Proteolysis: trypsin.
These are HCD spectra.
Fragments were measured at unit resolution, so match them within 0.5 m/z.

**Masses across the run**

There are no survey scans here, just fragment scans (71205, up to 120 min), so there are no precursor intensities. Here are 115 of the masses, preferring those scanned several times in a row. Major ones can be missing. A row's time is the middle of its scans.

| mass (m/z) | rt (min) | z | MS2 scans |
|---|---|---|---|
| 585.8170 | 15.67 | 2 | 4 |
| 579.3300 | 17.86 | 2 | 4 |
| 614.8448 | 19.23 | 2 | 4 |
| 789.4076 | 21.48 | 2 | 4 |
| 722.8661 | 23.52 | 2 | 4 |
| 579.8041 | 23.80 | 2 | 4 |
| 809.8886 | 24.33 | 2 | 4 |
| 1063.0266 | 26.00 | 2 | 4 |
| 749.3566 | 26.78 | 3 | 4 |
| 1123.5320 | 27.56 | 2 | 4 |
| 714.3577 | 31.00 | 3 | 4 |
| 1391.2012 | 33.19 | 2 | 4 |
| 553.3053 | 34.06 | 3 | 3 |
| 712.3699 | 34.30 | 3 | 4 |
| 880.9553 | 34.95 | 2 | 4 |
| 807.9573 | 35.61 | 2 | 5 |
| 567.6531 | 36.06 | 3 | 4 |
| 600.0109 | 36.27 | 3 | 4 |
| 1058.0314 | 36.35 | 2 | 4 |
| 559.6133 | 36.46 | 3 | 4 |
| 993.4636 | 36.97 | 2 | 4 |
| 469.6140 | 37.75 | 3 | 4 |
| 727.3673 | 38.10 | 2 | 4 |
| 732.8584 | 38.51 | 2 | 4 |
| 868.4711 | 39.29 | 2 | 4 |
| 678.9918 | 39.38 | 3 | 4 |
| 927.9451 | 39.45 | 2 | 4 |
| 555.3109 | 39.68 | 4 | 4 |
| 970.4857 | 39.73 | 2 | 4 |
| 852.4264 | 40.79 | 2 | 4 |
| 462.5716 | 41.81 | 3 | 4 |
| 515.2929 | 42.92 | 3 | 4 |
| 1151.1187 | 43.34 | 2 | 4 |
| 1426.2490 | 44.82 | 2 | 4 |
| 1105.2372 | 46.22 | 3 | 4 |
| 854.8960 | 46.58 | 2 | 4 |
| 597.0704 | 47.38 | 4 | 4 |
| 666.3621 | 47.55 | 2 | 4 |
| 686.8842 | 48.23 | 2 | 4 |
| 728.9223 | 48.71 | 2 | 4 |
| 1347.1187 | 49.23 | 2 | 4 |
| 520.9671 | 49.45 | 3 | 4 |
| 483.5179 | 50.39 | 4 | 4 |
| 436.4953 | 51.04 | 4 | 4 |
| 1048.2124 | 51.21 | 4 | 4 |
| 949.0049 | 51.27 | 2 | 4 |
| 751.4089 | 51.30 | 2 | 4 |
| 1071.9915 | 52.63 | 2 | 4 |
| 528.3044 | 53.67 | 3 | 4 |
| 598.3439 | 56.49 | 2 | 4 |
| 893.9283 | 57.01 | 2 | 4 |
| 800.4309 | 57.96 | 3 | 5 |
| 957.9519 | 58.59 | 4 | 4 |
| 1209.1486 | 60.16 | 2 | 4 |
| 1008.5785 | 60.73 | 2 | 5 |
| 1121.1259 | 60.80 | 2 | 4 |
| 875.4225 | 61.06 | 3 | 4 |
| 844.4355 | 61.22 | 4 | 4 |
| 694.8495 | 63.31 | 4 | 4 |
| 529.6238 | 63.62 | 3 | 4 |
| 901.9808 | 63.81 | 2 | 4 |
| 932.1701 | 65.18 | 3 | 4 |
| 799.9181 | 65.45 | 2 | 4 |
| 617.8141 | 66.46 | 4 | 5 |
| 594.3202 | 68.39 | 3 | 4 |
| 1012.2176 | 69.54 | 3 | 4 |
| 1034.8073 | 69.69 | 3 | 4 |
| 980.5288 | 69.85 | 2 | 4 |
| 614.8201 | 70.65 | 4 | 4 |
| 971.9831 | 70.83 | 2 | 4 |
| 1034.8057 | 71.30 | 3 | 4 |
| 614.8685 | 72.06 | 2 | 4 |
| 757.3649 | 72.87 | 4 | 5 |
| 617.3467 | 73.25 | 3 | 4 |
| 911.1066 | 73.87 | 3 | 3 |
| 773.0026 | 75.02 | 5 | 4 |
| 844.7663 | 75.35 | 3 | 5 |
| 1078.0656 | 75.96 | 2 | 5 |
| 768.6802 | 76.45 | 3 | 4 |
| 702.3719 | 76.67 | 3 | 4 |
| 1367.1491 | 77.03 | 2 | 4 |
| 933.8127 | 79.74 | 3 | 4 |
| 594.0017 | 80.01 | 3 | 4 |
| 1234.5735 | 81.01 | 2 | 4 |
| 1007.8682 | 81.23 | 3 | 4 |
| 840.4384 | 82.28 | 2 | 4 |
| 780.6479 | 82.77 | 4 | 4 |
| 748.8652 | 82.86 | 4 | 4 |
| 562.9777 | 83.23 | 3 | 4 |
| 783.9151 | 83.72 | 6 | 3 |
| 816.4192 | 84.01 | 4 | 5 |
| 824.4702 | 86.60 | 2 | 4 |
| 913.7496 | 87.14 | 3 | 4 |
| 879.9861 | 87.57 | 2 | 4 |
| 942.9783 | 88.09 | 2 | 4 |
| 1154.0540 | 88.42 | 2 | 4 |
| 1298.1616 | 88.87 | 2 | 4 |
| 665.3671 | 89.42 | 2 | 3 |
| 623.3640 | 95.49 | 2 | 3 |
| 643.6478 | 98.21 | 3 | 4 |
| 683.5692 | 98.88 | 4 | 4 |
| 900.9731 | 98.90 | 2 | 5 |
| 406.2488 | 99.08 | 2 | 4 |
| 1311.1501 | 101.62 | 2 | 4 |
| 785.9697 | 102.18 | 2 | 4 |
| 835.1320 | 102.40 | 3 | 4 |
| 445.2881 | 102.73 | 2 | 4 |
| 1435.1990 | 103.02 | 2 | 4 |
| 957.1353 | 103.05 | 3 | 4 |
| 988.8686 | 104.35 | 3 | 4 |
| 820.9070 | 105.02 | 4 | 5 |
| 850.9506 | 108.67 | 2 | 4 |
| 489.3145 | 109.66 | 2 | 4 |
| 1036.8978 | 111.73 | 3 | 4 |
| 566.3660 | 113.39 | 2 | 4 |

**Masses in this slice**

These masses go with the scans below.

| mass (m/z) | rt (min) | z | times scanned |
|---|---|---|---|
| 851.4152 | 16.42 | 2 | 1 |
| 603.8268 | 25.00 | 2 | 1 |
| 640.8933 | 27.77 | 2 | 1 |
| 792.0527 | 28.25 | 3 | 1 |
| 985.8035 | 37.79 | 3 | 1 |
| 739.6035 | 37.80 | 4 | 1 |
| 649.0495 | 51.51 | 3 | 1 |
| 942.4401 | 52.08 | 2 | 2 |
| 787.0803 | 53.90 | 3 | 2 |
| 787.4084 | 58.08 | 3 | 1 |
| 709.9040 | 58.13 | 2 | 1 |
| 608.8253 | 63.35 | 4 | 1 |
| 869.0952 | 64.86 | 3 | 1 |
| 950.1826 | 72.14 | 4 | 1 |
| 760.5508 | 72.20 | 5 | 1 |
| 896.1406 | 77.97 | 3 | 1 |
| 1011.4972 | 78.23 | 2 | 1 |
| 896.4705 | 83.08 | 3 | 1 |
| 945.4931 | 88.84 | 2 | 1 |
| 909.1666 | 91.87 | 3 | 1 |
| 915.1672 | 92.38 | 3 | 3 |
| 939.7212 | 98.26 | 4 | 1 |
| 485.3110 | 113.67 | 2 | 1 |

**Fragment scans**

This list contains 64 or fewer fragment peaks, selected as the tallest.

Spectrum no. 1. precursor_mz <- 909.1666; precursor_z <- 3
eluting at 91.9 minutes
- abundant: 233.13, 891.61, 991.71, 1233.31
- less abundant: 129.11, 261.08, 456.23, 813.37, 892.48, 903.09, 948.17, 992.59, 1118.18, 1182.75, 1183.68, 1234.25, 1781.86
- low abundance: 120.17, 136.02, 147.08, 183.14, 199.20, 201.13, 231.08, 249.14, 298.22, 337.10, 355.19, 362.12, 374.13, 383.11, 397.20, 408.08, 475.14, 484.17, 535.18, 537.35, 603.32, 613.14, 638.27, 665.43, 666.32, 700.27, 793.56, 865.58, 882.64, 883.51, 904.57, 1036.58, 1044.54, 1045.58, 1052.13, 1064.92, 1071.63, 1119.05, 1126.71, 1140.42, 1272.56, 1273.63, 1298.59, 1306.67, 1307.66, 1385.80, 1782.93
Interpretation: IFTED[Dehydrated]GVSIPVTVIEVEANRVTQVK, 85%
Ion assignments: 147.08: y1; 374.13: y3; 475.14: y4; 1044.54: y9; 1272.56: y11; 1385.80: y12; 793.56: y14(2+); 1781.86: y16; 891.61: y16(2+); 948.17: y17(2+); 991.71: y18(2+); 1118.18: y21(2+); 1182.75: y22(2+); 1233.31: y23(2+); 1306.67: y24(2+); 261.08: b2; 362.12: b3; 1140.42: b11; 129.11: y1-H2O; 882.64: y16-H2O(2+); 865.58: y24-H2O(3+); 813.37: b8-H2O; 233.13: a2; 903.09: prec-H2O(3+); 120.17: immonium F; 1045.58: y9+i; 1273.63: y11+i; 1782.93: y16+i

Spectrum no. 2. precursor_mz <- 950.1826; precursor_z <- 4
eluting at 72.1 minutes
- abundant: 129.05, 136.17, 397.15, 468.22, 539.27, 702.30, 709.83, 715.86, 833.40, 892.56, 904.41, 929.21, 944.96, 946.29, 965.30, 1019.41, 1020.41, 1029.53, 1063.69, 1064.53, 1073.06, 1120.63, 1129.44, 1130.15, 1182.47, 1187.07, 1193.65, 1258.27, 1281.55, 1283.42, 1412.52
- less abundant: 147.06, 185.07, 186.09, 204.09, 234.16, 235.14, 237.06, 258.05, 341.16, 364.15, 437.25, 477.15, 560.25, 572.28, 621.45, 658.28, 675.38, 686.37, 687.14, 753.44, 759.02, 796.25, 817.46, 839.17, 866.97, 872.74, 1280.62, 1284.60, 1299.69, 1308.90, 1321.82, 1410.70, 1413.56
Interpretation: SREFLMKDAYSFHTSQESLQETYDAMYAAYSK, 99%
Ion assignments: 147.06: y1; 234.16: y2; 397.15: y3; 468.22: y4; 539.27: y5; 702.30: y6; 833.40: y7; 904.41: y8; 1019.41: y9; 1182.47: y10; 1283.42: y11; 1412.52: y12; 892.56: b7; 621.45: b10(2+); 1029.53: b17(2+); 1073.06: b18(2+); 715.86: b18(3+); 1129.44: b19(2+); 753.44: b19(3+); 1193.65: b20(2+); 796.25: b20(3+); 1258.27: b21(2+); 839.17: b21(3+); 1308.90: b22(2+); 872.74: b22(3+); 129.05: y1-H2O; 1120.63: b19-H2O(2+); 1299.69: b22-H2O(2+); 965.30: b16(2+) or b24(3+); 136.17: immonium Y; 1020.41: y9+i; 1284.60: y11+i; 1413.56: y12+i

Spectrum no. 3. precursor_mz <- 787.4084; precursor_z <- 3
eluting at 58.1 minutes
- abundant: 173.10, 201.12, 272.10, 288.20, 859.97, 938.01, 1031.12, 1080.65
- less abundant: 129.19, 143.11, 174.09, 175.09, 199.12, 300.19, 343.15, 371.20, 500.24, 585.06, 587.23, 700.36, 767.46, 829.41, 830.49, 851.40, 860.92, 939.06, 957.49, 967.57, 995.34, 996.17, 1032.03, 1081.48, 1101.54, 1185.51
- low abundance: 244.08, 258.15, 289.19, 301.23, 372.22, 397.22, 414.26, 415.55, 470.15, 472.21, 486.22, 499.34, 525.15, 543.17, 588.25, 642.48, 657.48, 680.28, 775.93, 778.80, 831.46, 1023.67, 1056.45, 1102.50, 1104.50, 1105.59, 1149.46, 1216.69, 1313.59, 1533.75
Interpretation: TVVADGVGQGYKEVQEISPN[Deamidated]LR, 98%
Ion assignments: 175.09: y1; 288.20: y2; 500.24: y4; 587.23: y5; 700.36: y6; 829.41: y7; 957.49: y8; 1056.45: y9; 1185.51: y10; 1313.59: y11; 657.48: y11(2+); 1533.75: y13; 767.46: y13(2+); 859.97: y15(2+); 938.01: y17(2+); 995.34: y18(2+); 1031.12: y19(2+); 1080.65: y20(2+); 201.12: b2; 300.19: b3; 371.20: b4; 486.22: b5; 543.17: b6; 642.48: b7; 414.26: b9(2+); 525.15: b6-H2O; 173.10: a2; 272.10: a3; 851.40: y15-NH3(2+) or y15-H2O(2+)

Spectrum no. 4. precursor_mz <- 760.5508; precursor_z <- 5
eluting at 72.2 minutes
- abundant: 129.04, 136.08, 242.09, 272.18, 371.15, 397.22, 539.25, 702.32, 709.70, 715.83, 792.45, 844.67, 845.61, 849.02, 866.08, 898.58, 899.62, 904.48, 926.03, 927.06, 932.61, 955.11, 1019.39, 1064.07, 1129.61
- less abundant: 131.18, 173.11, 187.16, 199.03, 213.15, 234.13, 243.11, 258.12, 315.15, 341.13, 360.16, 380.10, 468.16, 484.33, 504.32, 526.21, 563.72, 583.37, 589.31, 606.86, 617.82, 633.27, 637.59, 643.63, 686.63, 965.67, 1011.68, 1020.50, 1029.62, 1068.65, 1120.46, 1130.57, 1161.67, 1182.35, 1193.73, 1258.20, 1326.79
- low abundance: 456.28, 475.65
Interpretation: SREFLMKDAYSFHTSQESLQETYDAMYAAYSK at M+1, 98%
Ion assignments: 234.13: y2; 397.22: y3; 199.03: y3(2+); 468.16: y4; 539.25: y5; 702.32: y6; 904.48: y8; 1019.39: y9; 1182.35: y10; 187.16: b3(2+); 633.27: b5; 504.32: b8(2+); 643.63: b16(3+); 1029.62: b17(2+); 715.83: b18(3+); 1129.61: b19(2+); 1193.73: b20(2+); 1258.20: b21(2+); 129.04: y1-H2O; 380.10: y3-NH3; 1064.07: b18-H2O(2+); 1120.46: b19-H2O(2+); 136.08: immonium Y; 1020.50: y9+i

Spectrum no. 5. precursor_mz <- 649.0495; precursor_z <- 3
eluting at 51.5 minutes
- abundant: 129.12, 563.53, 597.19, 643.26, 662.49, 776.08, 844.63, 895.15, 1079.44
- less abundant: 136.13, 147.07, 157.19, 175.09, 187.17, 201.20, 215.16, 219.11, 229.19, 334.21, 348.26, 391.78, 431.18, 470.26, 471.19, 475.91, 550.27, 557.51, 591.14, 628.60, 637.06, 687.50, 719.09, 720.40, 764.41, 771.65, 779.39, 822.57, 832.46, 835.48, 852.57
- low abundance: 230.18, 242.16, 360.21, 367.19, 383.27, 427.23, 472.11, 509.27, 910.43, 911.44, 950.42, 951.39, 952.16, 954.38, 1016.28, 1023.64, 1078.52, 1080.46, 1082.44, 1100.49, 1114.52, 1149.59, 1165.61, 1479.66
Interpretation: GVTHNIPLLREVIINTR, 99%
Ion assignments: 175.09: y1; 662.49: y11(2+); 719.09: y12(2+); 776.08: y13(2+); 563.53: y14(3+); 895.15: y15(2+); 597.19: y15(3+); 157.19: b2; 509.27: b5; 360.21: b7(2+); 832.46: b8; 129.12: a2; 367.19: a4; 557.51: y9(2+) or b15(3+); 591.14: b16(3+) or y15-H2O(3+); 835.48: b15(2+) or y14-H2O(2+); 844.63: y7 or y14(2+); 643.26: prec-H2O(3+)

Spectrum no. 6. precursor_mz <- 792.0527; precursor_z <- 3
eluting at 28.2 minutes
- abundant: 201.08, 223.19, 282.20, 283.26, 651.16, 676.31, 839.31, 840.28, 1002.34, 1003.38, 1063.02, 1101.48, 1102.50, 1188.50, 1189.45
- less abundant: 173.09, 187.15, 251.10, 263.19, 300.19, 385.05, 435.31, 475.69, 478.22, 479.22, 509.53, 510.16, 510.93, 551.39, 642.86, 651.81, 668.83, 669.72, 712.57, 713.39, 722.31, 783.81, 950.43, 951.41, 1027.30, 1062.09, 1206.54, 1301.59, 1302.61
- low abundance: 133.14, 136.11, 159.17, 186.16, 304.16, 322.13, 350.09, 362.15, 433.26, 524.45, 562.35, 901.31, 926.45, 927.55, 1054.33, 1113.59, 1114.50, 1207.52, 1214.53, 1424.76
Interpretation: HIAHDFNDPLTWSHN[Deamidated]RVEGK, 55%; HIAHDFNDPLTWSHNRVEGK at M+1, 5%
Deamidation and a 13C precursor both add about 1 Da.
Ion assignments for the first candidate: 927.55: y8; 1113.59: y9; 1214.53: y10; 1424.76: y12; 901.31: y15(2+); 1027.30: y17(2+); 251.10: b2; 322.13: b3; 950.43: b8; 524.45: b9(2+); 1114.50: b19(2+); 186.16: y2-H2O; 187.15: y2-NH3; 1054.33: y18-NH3(2+); 304.16: b3-H2O; 223.19: a2; 475.69: b8(2+) or y12(3+); 159.17: immonium W

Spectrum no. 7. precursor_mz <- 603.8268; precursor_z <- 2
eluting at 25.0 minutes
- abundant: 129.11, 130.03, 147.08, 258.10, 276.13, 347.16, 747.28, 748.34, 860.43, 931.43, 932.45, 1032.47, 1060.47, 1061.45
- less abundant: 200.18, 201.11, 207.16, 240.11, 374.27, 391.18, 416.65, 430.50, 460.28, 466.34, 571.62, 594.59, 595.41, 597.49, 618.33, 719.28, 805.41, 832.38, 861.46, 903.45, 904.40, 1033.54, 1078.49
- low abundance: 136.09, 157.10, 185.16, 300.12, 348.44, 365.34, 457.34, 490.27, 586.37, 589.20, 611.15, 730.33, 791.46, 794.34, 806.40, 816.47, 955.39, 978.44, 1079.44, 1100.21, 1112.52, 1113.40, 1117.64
Interpretation: SFRVQELAEK, 99%
Ion assignments: 147.08: y1; 276.13: y2; 347.16: y3; 460.28: y4; 589.20: y5; 816.47: y7; 391.18: b3; 490.27: b4; 618.33: b5; 747.28: b6; 860.43: b7; 931.43: b8; 466.34: b8(2+); 1060.47: b9; 129.11: y1-H2O; 258.10: y2-H2O; 955.39: y8-NH3; 730.33: b6-NH3; 365.34: b6-H2O(2+); 207.16: a2; 903.45: a8; 374.27: b6(2+) or b3-NH3; 594.59: prec-H2O(2+); 748.34: b6+i; 861.46: b7+i; 932.45: b8+i; 1061.45: b9+i

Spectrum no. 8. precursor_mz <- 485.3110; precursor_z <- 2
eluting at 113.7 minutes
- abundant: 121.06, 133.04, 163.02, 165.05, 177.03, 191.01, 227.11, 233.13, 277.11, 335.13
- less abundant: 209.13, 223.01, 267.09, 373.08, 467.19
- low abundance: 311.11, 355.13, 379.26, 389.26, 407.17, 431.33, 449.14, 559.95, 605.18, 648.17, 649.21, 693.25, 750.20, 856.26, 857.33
Interpretation: no reliable match

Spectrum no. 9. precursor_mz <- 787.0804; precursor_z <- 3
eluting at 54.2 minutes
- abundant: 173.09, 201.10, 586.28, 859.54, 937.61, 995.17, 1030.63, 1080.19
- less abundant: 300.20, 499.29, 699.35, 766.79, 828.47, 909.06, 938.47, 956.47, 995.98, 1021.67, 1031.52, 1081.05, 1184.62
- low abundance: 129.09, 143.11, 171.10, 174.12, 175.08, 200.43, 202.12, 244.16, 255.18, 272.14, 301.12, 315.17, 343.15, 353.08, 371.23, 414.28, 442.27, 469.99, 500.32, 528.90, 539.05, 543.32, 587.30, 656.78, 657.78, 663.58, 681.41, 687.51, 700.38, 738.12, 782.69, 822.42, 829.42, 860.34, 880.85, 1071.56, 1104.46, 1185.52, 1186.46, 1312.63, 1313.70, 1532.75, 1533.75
Compared with scan 3, this peptide measures about 0.98 Da lighter. Recurring here: scan 3's b3, b4, b6, y15(2+), y17(2+), y18(2+), y19(2+) and y20(2+).
Interpretation: TVVADGVGQGYKEVQEISPNLR, 99%
Ion assignments: 499.29: y4; 586.28: y5; 828.47: y7; 956.47: y8; 1184.62: y10; 1312.63: y11; 656.78: y11(2+); 1532.75: y13; 859.54: y15(2+); 909.06: y16(2+); 937.61: y17(2+); 995.17: y18(2+); 1030.63: y19(2+); 1080.19: y20(2+); 201.10: b2; 300.20: b3; 371.23: b4; 543.32: b6; 1021.67: y19-H2O(2+); 173.09: a2; 272.14: a3; 699.35: y6 or b8; 766.79: y13(2+) or b15(2+); 500.32: y4+i; 587.30: y5+i; 829.42: y7+i; 1185.52: y10+i; 1313.70: y11+i; 1533.75: y13+i

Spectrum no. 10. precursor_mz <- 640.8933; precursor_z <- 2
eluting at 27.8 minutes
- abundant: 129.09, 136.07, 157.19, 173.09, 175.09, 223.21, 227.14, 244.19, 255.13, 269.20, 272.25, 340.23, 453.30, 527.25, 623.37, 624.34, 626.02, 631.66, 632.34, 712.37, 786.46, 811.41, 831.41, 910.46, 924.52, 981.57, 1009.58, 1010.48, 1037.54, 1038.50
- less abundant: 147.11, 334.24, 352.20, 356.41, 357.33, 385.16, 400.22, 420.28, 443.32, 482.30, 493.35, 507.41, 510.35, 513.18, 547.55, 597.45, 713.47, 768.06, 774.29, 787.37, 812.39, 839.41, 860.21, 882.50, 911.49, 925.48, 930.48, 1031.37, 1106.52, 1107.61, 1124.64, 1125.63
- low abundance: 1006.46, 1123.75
Interpretation: SRLLVAAQAVPR, 99%
Ion assignments: 175.09: y1; 272.25: y2; 712.37: y7; 811.41: y8; 924.52: y9; 1037.54: y10; 597.45: y11(2+); 244.19: b2; 839.41: b8; 420.28: b8(2+); 910.46: b9; 1009.58: b10; 1106.52: b11; 882.50: a9; 631.66: prec-H2O(2+); 713.47: y7+i; 812.39: y8+i; 911.49: b9+i; 925.48: y9+i; 1010.48: b10+i; 1038.50: y10+i; 1107.61: b11+i

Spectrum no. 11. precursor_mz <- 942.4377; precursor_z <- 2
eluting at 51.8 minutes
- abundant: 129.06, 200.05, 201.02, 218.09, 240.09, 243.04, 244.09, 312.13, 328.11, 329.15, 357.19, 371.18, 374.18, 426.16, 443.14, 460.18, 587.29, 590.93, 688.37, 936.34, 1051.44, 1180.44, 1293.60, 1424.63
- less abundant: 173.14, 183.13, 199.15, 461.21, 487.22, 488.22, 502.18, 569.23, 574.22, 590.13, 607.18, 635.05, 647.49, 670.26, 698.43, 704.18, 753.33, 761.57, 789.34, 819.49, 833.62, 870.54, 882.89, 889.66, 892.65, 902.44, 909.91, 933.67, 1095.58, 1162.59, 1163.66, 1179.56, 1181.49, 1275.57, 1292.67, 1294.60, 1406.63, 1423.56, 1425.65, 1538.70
Interpretation: VTEKETTFN[Deamidated]ELMNQQA, 95%
Ion assignments: 218.09: y2; 460.18: y4; 704.18: y6; 1095.58: y9; 201.02: b2; 587.29: b5; 688.37: b6; 789.34: b7; 936.34: b8; 1051.44: b9; 1180.44: b10; 590.93: b10(2+); 1293.60: b11; 647.49: b11(2+); 1424.63: b12; 1538.70: b13; 200.05: y2-H2O; 328.11: y3-H2O; 329.15: y3-NH3; 443.14: y4-NH3; 574.22: y5-NH3; 183.13: b2-H2O; 312.13: b3-H2O; 569.23: b5-H2O; 670.26: b6-H2O; 1275.57: b11-H2O; 1406.63: b12-H2O; 173.14: a2; 933.67: prec-H2O(2+); 1181.49: b10+i; 1294.60: b11+i; 1425.65: b12+i

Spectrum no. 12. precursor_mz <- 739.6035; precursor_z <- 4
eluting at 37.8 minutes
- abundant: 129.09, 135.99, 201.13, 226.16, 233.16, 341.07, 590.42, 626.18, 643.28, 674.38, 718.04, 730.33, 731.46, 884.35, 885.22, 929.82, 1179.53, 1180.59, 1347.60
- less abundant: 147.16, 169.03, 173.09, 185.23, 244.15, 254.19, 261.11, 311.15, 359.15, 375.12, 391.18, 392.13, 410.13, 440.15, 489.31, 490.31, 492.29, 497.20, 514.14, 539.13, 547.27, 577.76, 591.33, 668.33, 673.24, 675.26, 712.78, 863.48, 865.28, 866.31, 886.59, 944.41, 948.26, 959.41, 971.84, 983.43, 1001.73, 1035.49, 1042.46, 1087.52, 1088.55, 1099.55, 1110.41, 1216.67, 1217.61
Interpretation: no peptide assigned

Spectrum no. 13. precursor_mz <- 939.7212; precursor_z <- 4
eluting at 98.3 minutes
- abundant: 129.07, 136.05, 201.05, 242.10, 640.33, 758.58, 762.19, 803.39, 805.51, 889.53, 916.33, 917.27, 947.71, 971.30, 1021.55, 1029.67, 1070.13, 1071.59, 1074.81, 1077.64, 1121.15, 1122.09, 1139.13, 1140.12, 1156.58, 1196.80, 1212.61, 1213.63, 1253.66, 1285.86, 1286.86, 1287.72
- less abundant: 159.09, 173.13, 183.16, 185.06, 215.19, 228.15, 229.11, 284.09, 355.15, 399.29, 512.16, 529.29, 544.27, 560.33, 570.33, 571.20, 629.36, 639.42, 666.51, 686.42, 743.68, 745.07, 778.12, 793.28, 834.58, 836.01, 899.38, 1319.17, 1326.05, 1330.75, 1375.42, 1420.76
Interpretation: RWPAEYLPGIFNASLVDEVLDIHQRDAENTMR, 90%
Ion assignments: 836.01: y7; 629.36: y10(2+); 971.30: y16(2+); 1077.64: y18(2+); 1121.15: y19(2+); 1156.58: y20(2+); 1213.63: y21(2+); 1420.76: y25(2+); 947.71: y25(3+); 640.33: b5; 803.39: b6; 916.33: b7; 1330.75: b11; 758.58: b13(2+); 1029.67: b18(2+); 1319.17: b23(2+); 129.07: a1; 136.05: immonium Y; 159.09: immonium W

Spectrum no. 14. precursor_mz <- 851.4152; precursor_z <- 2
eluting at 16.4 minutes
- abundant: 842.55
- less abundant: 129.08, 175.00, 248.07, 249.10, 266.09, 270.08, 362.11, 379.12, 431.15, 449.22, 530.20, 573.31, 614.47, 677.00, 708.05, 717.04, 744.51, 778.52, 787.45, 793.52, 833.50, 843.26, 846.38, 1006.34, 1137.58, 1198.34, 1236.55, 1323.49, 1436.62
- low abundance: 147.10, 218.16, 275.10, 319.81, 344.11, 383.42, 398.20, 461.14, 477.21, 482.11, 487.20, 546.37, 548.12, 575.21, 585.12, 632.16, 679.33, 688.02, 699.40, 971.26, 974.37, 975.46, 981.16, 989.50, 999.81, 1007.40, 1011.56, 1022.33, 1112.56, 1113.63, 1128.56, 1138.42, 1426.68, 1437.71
Interpretation: QHLSVMGQKTDDTNK, 99%
Ion assignments: 147.10: y1; 477.21: y4; 1006.34: y9; 1137.58: y10; 1236.55: y11; 1436.62: y13; 787.45: y14(2+); 266.09: b2; 379.12: b3; 129.08: y1-H2O; 344.11: y3-H2O; 575.21: y5-NH3; 989.50: y9-NH3; 248.07: b2-H2O; 249.10: b2-NH3; 449.22: b4-NH3; 548.12: b5-NH3; 679.33: b6-NH3; 362.11: y3 or b3-NH3; 778.52: b14(2+) or y14-H2O(2+); 1323.49: y12 or b12-NH3; 842.55: prec-H2O(2+); 1007.40: y9+i; 1138.42: y10+i; 1437.71: y13+i

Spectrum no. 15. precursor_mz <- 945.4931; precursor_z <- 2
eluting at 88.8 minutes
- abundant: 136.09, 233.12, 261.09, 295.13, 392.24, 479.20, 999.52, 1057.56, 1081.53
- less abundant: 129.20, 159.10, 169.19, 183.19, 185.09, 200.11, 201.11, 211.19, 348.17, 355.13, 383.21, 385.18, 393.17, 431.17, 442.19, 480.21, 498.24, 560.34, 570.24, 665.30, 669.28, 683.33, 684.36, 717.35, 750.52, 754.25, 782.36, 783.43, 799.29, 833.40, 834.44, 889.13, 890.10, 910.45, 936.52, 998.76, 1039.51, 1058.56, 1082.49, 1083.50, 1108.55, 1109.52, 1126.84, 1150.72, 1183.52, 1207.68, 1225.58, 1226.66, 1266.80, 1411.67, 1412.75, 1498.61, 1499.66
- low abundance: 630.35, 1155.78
Interpretation: LPATDGQVKFPAWSPYL, 99%
Ion assignments: 295.13: y2; 392.24: y3; 479.20: y4; 833.40: y7; 1108.55: y9; 1207.68: y10; 889.13: y16(2+); 211.19: b2; 383.21: b4; 498.24: b5; 683.33: b7; 782.36: b8; 910.45: b9; 1057.56: b10; 1225.58: b12; 1411.67: b13; 1498.61: b14; 1039.51: b10-H2O; 183.19: a2; 355.13: a4; 665.30: y5 or b7-H2O; 936.52: prec-H2O(2+); 136.09: immonium Y; 159.10: immonium W; 393.17: y3+i; 783.43: b8+i; 834.44: y7+i; 1058.56: b10+i; 1226.66: b12+i; 1412.75: b13+i; 1499.66: b14+i

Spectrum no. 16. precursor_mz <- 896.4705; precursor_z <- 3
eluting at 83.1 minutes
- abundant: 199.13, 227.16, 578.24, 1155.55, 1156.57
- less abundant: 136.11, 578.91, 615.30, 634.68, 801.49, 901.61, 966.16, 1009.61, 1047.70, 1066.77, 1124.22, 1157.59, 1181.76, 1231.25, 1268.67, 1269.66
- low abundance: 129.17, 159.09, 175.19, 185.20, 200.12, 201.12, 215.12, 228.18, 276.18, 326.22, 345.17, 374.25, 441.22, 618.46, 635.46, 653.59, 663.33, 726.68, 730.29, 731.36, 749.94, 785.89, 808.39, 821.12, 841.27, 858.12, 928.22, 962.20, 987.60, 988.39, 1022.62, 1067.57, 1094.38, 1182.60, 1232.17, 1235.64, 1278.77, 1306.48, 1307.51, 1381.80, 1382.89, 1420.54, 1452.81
Interpretation: LLVDNN[Deamidated]SEGEYAIIPASVADKIAQR, 50%; LLVDN[Deamidated]NSEGEYAIIPASVADKIAQR, 50%
Positional isomers that this scan does not fully resolve.
Ion assignments for the first candidate: 175.19: y1; 374.25: y3; 615.30: y5; 730.29: y6; 801.49: y7; 987.60: y9; 1155.55: y11; 578.24: y11(2+); 1268.67: y12; 634.68: y12(2+); 1381.80: y13; 1452.81: y14; 808.39: y15(2+); 901.61: y17(2+); 966.16: y18(2+); 1009.61: y19(2+); 1066.77: y20(2+); 1124.22: y21(2+); 1181.76: y22(2+); 1231.25: y23(2+); 821.12: y23(3+); 227.16: b2; 326.22: b3; 441.22: b4; 1235.64: b11; 618.46: b11(2+); 1306.48: b12; 1278.77: y24-H2O(2+); 199.13: a2; 136.11: immonium Y; 1156.57: y11+i; 1269.66: y12+i; 1307.51: b12+i; 1382.89: y13+i

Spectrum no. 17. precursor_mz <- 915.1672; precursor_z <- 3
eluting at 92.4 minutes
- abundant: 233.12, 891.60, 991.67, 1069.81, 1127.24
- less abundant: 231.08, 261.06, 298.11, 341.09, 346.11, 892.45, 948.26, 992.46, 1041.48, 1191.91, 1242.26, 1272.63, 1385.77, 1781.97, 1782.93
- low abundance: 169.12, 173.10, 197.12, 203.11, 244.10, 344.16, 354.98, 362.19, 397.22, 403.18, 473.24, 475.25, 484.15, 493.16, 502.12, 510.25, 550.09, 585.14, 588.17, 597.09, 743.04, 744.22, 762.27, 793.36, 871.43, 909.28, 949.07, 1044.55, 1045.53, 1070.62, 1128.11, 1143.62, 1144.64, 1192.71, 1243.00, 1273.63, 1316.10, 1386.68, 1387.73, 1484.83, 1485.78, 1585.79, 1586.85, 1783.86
Relative to scan 1, this peptide measures about 18.00 Da heavier. Recurring here: that scan's y9, y11, y12, y14(2+), y16, y16(2+), y17(2+) and y18(2+). Shifted by that mass, divided by the ion's charge: that scan's y21(2+) to 1127.24, y22(2+) to 1191.91, y23(2+) to 1242.26.
Interpretation: IFTEDGVSIPVTVIEVEANRVTQVK, 99%
Ion assignments: 475.25: y4; 1044.55: y9; 1143.62: y10; 1272.63: y11; 1385.77: y12; 1484.83: y13; 743.04: y13(2+); 1585.79: y14; 793.36: y14(2+); 1781.97: y16; 891.60: y16(2+); 948.26: y17(2+); 991.67: y18(2+); 1069.81: y20(2+); 1127.24: y21(2+); 1191.91: y22(2+); 1242.26: y23(2+); 261.06: b2; 362.19: b3; 762.27: b7; 344.16: b3-H2O; 473.24: b4-H2O; 588.17: b5-H2O; 744.22: b7-H2O; 233.12: a2; 1041.48: b10-H2O or y19(2+); 909.28: prec-H2O(3+); 1045.53: y9+i; 1144.64: y10+i; 1273.63: y11+i; 1386.68: y12+i; 1485.78: y13+i; 1586.85: y14+i; 1782.93: y16+i

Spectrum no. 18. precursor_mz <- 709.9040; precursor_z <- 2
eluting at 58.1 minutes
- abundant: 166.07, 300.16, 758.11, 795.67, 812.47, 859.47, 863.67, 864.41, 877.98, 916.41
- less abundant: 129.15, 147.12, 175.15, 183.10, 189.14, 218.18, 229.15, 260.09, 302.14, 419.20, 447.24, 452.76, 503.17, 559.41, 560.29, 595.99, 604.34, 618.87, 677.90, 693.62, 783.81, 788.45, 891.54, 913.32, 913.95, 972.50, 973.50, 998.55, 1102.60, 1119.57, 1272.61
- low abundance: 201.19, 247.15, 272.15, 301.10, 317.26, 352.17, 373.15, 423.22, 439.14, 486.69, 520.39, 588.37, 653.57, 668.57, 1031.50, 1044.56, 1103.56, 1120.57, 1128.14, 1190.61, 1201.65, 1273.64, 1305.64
Interpretation: LDAFLASIRDVAK, 99%
Ion assignments: 147.12: y1; 218.18: y2; 317.26: y3; 588.37: y5; 788.45: y7; 859.47: y8; 972.50: y9; 486.69: y9(2+); 1119.57: y10; 1190.61: y11; 595.99: y11(2+); 1305.64: y12; 653.57: y12(2+); 229.15: b2; 300.16: b3; 447.24: b4; 560.29: b5; 1102.60: b10; 1201.65: b11; 1272.61: b12; 129.15: y1-H2O; 272.15: a3; 419.20: a4; 973.50: y9+i; 1103.56: b10+i; 1120.57: y10+i; 1273.64: b12+i

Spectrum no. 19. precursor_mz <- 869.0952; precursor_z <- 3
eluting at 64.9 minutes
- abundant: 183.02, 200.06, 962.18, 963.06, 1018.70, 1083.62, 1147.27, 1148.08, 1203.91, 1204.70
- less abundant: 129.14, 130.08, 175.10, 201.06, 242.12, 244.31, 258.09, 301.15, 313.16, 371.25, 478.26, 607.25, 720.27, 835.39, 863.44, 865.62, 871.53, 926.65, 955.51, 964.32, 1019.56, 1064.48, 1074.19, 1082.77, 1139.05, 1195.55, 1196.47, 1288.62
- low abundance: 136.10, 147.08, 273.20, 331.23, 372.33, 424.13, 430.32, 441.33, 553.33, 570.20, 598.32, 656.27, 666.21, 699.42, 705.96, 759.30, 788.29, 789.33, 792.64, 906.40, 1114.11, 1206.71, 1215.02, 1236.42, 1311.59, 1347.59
Interpretation: not identified

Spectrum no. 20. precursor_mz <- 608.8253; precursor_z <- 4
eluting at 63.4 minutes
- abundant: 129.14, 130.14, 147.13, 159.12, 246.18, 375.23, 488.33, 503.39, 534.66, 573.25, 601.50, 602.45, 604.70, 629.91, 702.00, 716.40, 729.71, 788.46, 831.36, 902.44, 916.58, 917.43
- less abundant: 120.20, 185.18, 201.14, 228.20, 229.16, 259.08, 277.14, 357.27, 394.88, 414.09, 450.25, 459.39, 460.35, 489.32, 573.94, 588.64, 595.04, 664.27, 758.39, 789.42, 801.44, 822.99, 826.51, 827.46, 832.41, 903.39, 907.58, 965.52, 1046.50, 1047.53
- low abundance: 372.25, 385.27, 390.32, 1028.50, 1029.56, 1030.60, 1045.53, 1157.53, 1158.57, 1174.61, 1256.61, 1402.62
Interpretation: EEAIKTAMTLWKEINWLN[Deamidated]LK, 95%
Ion assignments: 147.13: y1; 375.23: y3; 488.33: y4; 788.46: y6; 394.88: y6(2+); 729.71: y11(2+); 259.08: b2; 372.25: b7(2+); 1402.62: b12; 822.99: b14(2+); 129.14: y1-H2O; 357.27: y3-H2O; 1256.61: b11-H2O; 702.00: b12(2+) or y17(3+); 604.70: prec-H2O(4+); 159.12: immonium W; 489.32: y4+i; 789.42: y6+i

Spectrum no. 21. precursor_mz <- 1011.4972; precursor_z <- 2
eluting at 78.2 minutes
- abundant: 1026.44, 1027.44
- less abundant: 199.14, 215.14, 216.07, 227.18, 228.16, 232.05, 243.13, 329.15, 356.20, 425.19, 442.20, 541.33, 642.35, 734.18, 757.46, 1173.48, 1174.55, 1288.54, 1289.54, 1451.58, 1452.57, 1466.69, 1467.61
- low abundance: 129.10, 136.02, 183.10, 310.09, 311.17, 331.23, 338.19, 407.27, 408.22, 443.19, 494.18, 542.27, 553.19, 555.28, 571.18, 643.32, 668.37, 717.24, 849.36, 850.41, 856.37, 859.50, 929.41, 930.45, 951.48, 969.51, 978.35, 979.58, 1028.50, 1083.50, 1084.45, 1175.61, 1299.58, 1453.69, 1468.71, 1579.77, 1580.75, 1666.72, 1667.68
Interpretation: ELLSQYDFPGDDTPIVRG, 99%
Ion assignments: 232.05: y2; 331.23: y3; 541.33: y5; 642.35: y6; 757.46: y7; 929.41: y9; 1026.44: y10; 1173.48: y11; 1288.54: y12; 1451.58: y13; 1579.77: y14; 1666.72: y15; 243.13: b2; 356.20: b3; 443.19: b4; 571.18: b5; 734.18: b6; 849.36: b7; 338.19: b3-H2O; 425.19: b4-H2O; 553.19: b5-H2O; 717.24: b6-NH3; 978.35: b8-H2O; 215.14: a2 or y2-NH3; 136.02: immonium Y; 542.27: y5+i; 643.32: y6+i; 930.45: y9+i; 1027.44: y10+i; 1174.55: y11+i; 1452.57: y13+i; 1580.75: y14+i

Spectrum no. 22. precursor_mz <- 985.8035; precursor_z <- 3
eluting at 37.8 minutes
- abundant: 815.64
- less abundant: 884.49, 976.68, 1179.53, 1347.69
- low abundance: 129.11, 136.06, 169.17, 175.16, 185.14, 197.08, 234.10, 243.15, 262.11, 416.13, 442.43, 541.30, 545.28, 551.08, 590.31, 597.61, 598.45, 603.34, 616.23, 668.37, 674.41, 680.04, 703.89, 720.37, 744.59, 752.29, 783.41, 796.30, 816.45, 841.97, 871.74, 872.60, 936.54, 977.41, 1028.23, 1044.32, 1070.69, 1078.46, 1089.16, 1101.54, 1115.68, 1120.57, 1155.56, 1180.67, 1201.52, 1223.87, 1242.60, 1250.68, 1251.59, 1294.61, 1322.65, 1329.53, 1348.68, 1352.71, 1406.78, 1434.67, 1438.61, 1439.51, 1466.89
Interpretation: unidentified

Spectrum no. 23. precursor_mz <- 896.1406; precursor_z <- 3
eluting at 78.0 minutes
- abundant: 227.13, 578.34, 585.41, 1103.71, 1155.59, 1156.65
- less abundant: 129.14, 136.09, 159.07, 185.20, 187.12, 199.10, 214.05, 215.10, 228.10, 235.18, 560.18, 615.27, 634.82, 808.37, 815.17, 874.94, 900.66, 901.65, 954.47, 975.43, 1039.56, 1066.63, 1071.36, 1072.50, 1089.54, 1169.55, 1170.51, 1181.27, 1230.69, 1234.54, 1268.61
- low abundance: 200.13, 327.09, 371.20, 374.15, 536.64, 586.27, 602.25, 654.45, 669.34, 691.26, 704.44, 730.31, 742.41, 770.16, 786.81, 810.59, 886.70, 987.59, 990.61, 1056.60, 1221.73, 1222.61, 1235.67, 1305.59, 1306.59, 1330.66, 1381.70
Interpretation: LLVDNNSEGEYAIIPASVADKIAQR, 99%
Ion assignments: 374.15: y3; 615.27: y5; 730.31: y6; 900.66: y8; 987.59: y9; 1155.59: y11; 578.34: y11(2+); 1268.61: y12; 634.82: y12(2+); 1381.70: y13; 691.26: y13(2+); 808.37: y15(2+); 901.65: y17(2+); 1066.63: y20(2+); 1181.27: y22(2+); 1230.69: y23(2+); 227.13: b2; 669.34: b6; 1071.36: b10; 1234.54: b11; 1305.59: b12; 1221.73: y23-H2O(2+); 199.10: a2; 136.09: immonium Y; 1072.50: b10+i; 1156.65: y11+i; 1235.67: b11+i; 1306.59: b12+i

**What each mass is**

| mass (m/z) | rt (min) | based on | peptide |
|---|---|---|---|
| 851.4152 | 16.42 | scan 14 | QHLSVMGQKTDDTNK |
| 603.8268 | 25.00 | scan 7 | SFRVQELAEK |
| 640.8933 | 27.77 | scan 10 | SRLLVAAQAVPR |
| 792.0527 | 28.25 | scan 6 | HIAHDFNDPLTWSHN[Deamidated]RVEGK (uncertain) |
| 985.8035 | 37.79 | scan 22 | unassigned |
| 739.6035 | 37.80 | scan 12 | unassigned |
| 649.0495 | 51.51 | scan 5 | GVTHNIPLLREVIINTR |
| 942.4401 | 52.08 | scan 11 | VTEKETTFN[Deamidated]ELMNQQA |
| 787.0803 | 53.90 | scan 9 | TVVADGVGQGYKEVQEISPNLR |
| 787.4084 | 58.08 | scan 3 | TVVADGVGQGYKEVQEISPN[Deamidated]LR |
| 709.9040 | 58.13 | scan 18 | LDAFLASIRDVAK |
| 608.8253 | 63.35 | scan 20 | EEAIKTAMTLWKEINWLN[Deamidated]LK |
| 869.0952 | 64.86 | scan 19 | unassigned |
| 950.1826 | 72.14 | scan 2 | SREFLMKDAYSFHTSQESLQETYDAMYAAYSK |
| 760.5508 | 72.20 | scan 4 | SREFLMKDAYSFHTSQESLQETYDAMYAAYSK at M+1 |
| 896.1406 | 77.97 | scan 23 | LLVDNNSEGEYAIIPASVADKIAQR |
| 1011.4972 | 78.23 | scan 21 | ELLSQYDFPGDDTPIVRG |
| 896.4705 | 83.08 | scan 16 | LLVDNN[Deamidated]SEGEYAIIPASVADKIAQR (site uncertain) |
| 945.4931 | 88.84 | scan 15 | LPATDGQVKFPAWSPYL |
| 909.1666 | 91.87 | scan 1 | IFTED[Dehydrated]GVSIPVTVIEVEANRVTQVK |
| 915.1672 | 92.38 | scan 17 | IFTEDGVSIPVTVIEVEANRVTQVK |
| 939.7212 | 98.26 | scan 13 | RWPAEYLPGIFNASLVDEVLDIHQRDAENTMR |
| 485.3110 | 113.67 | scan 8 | unassigned |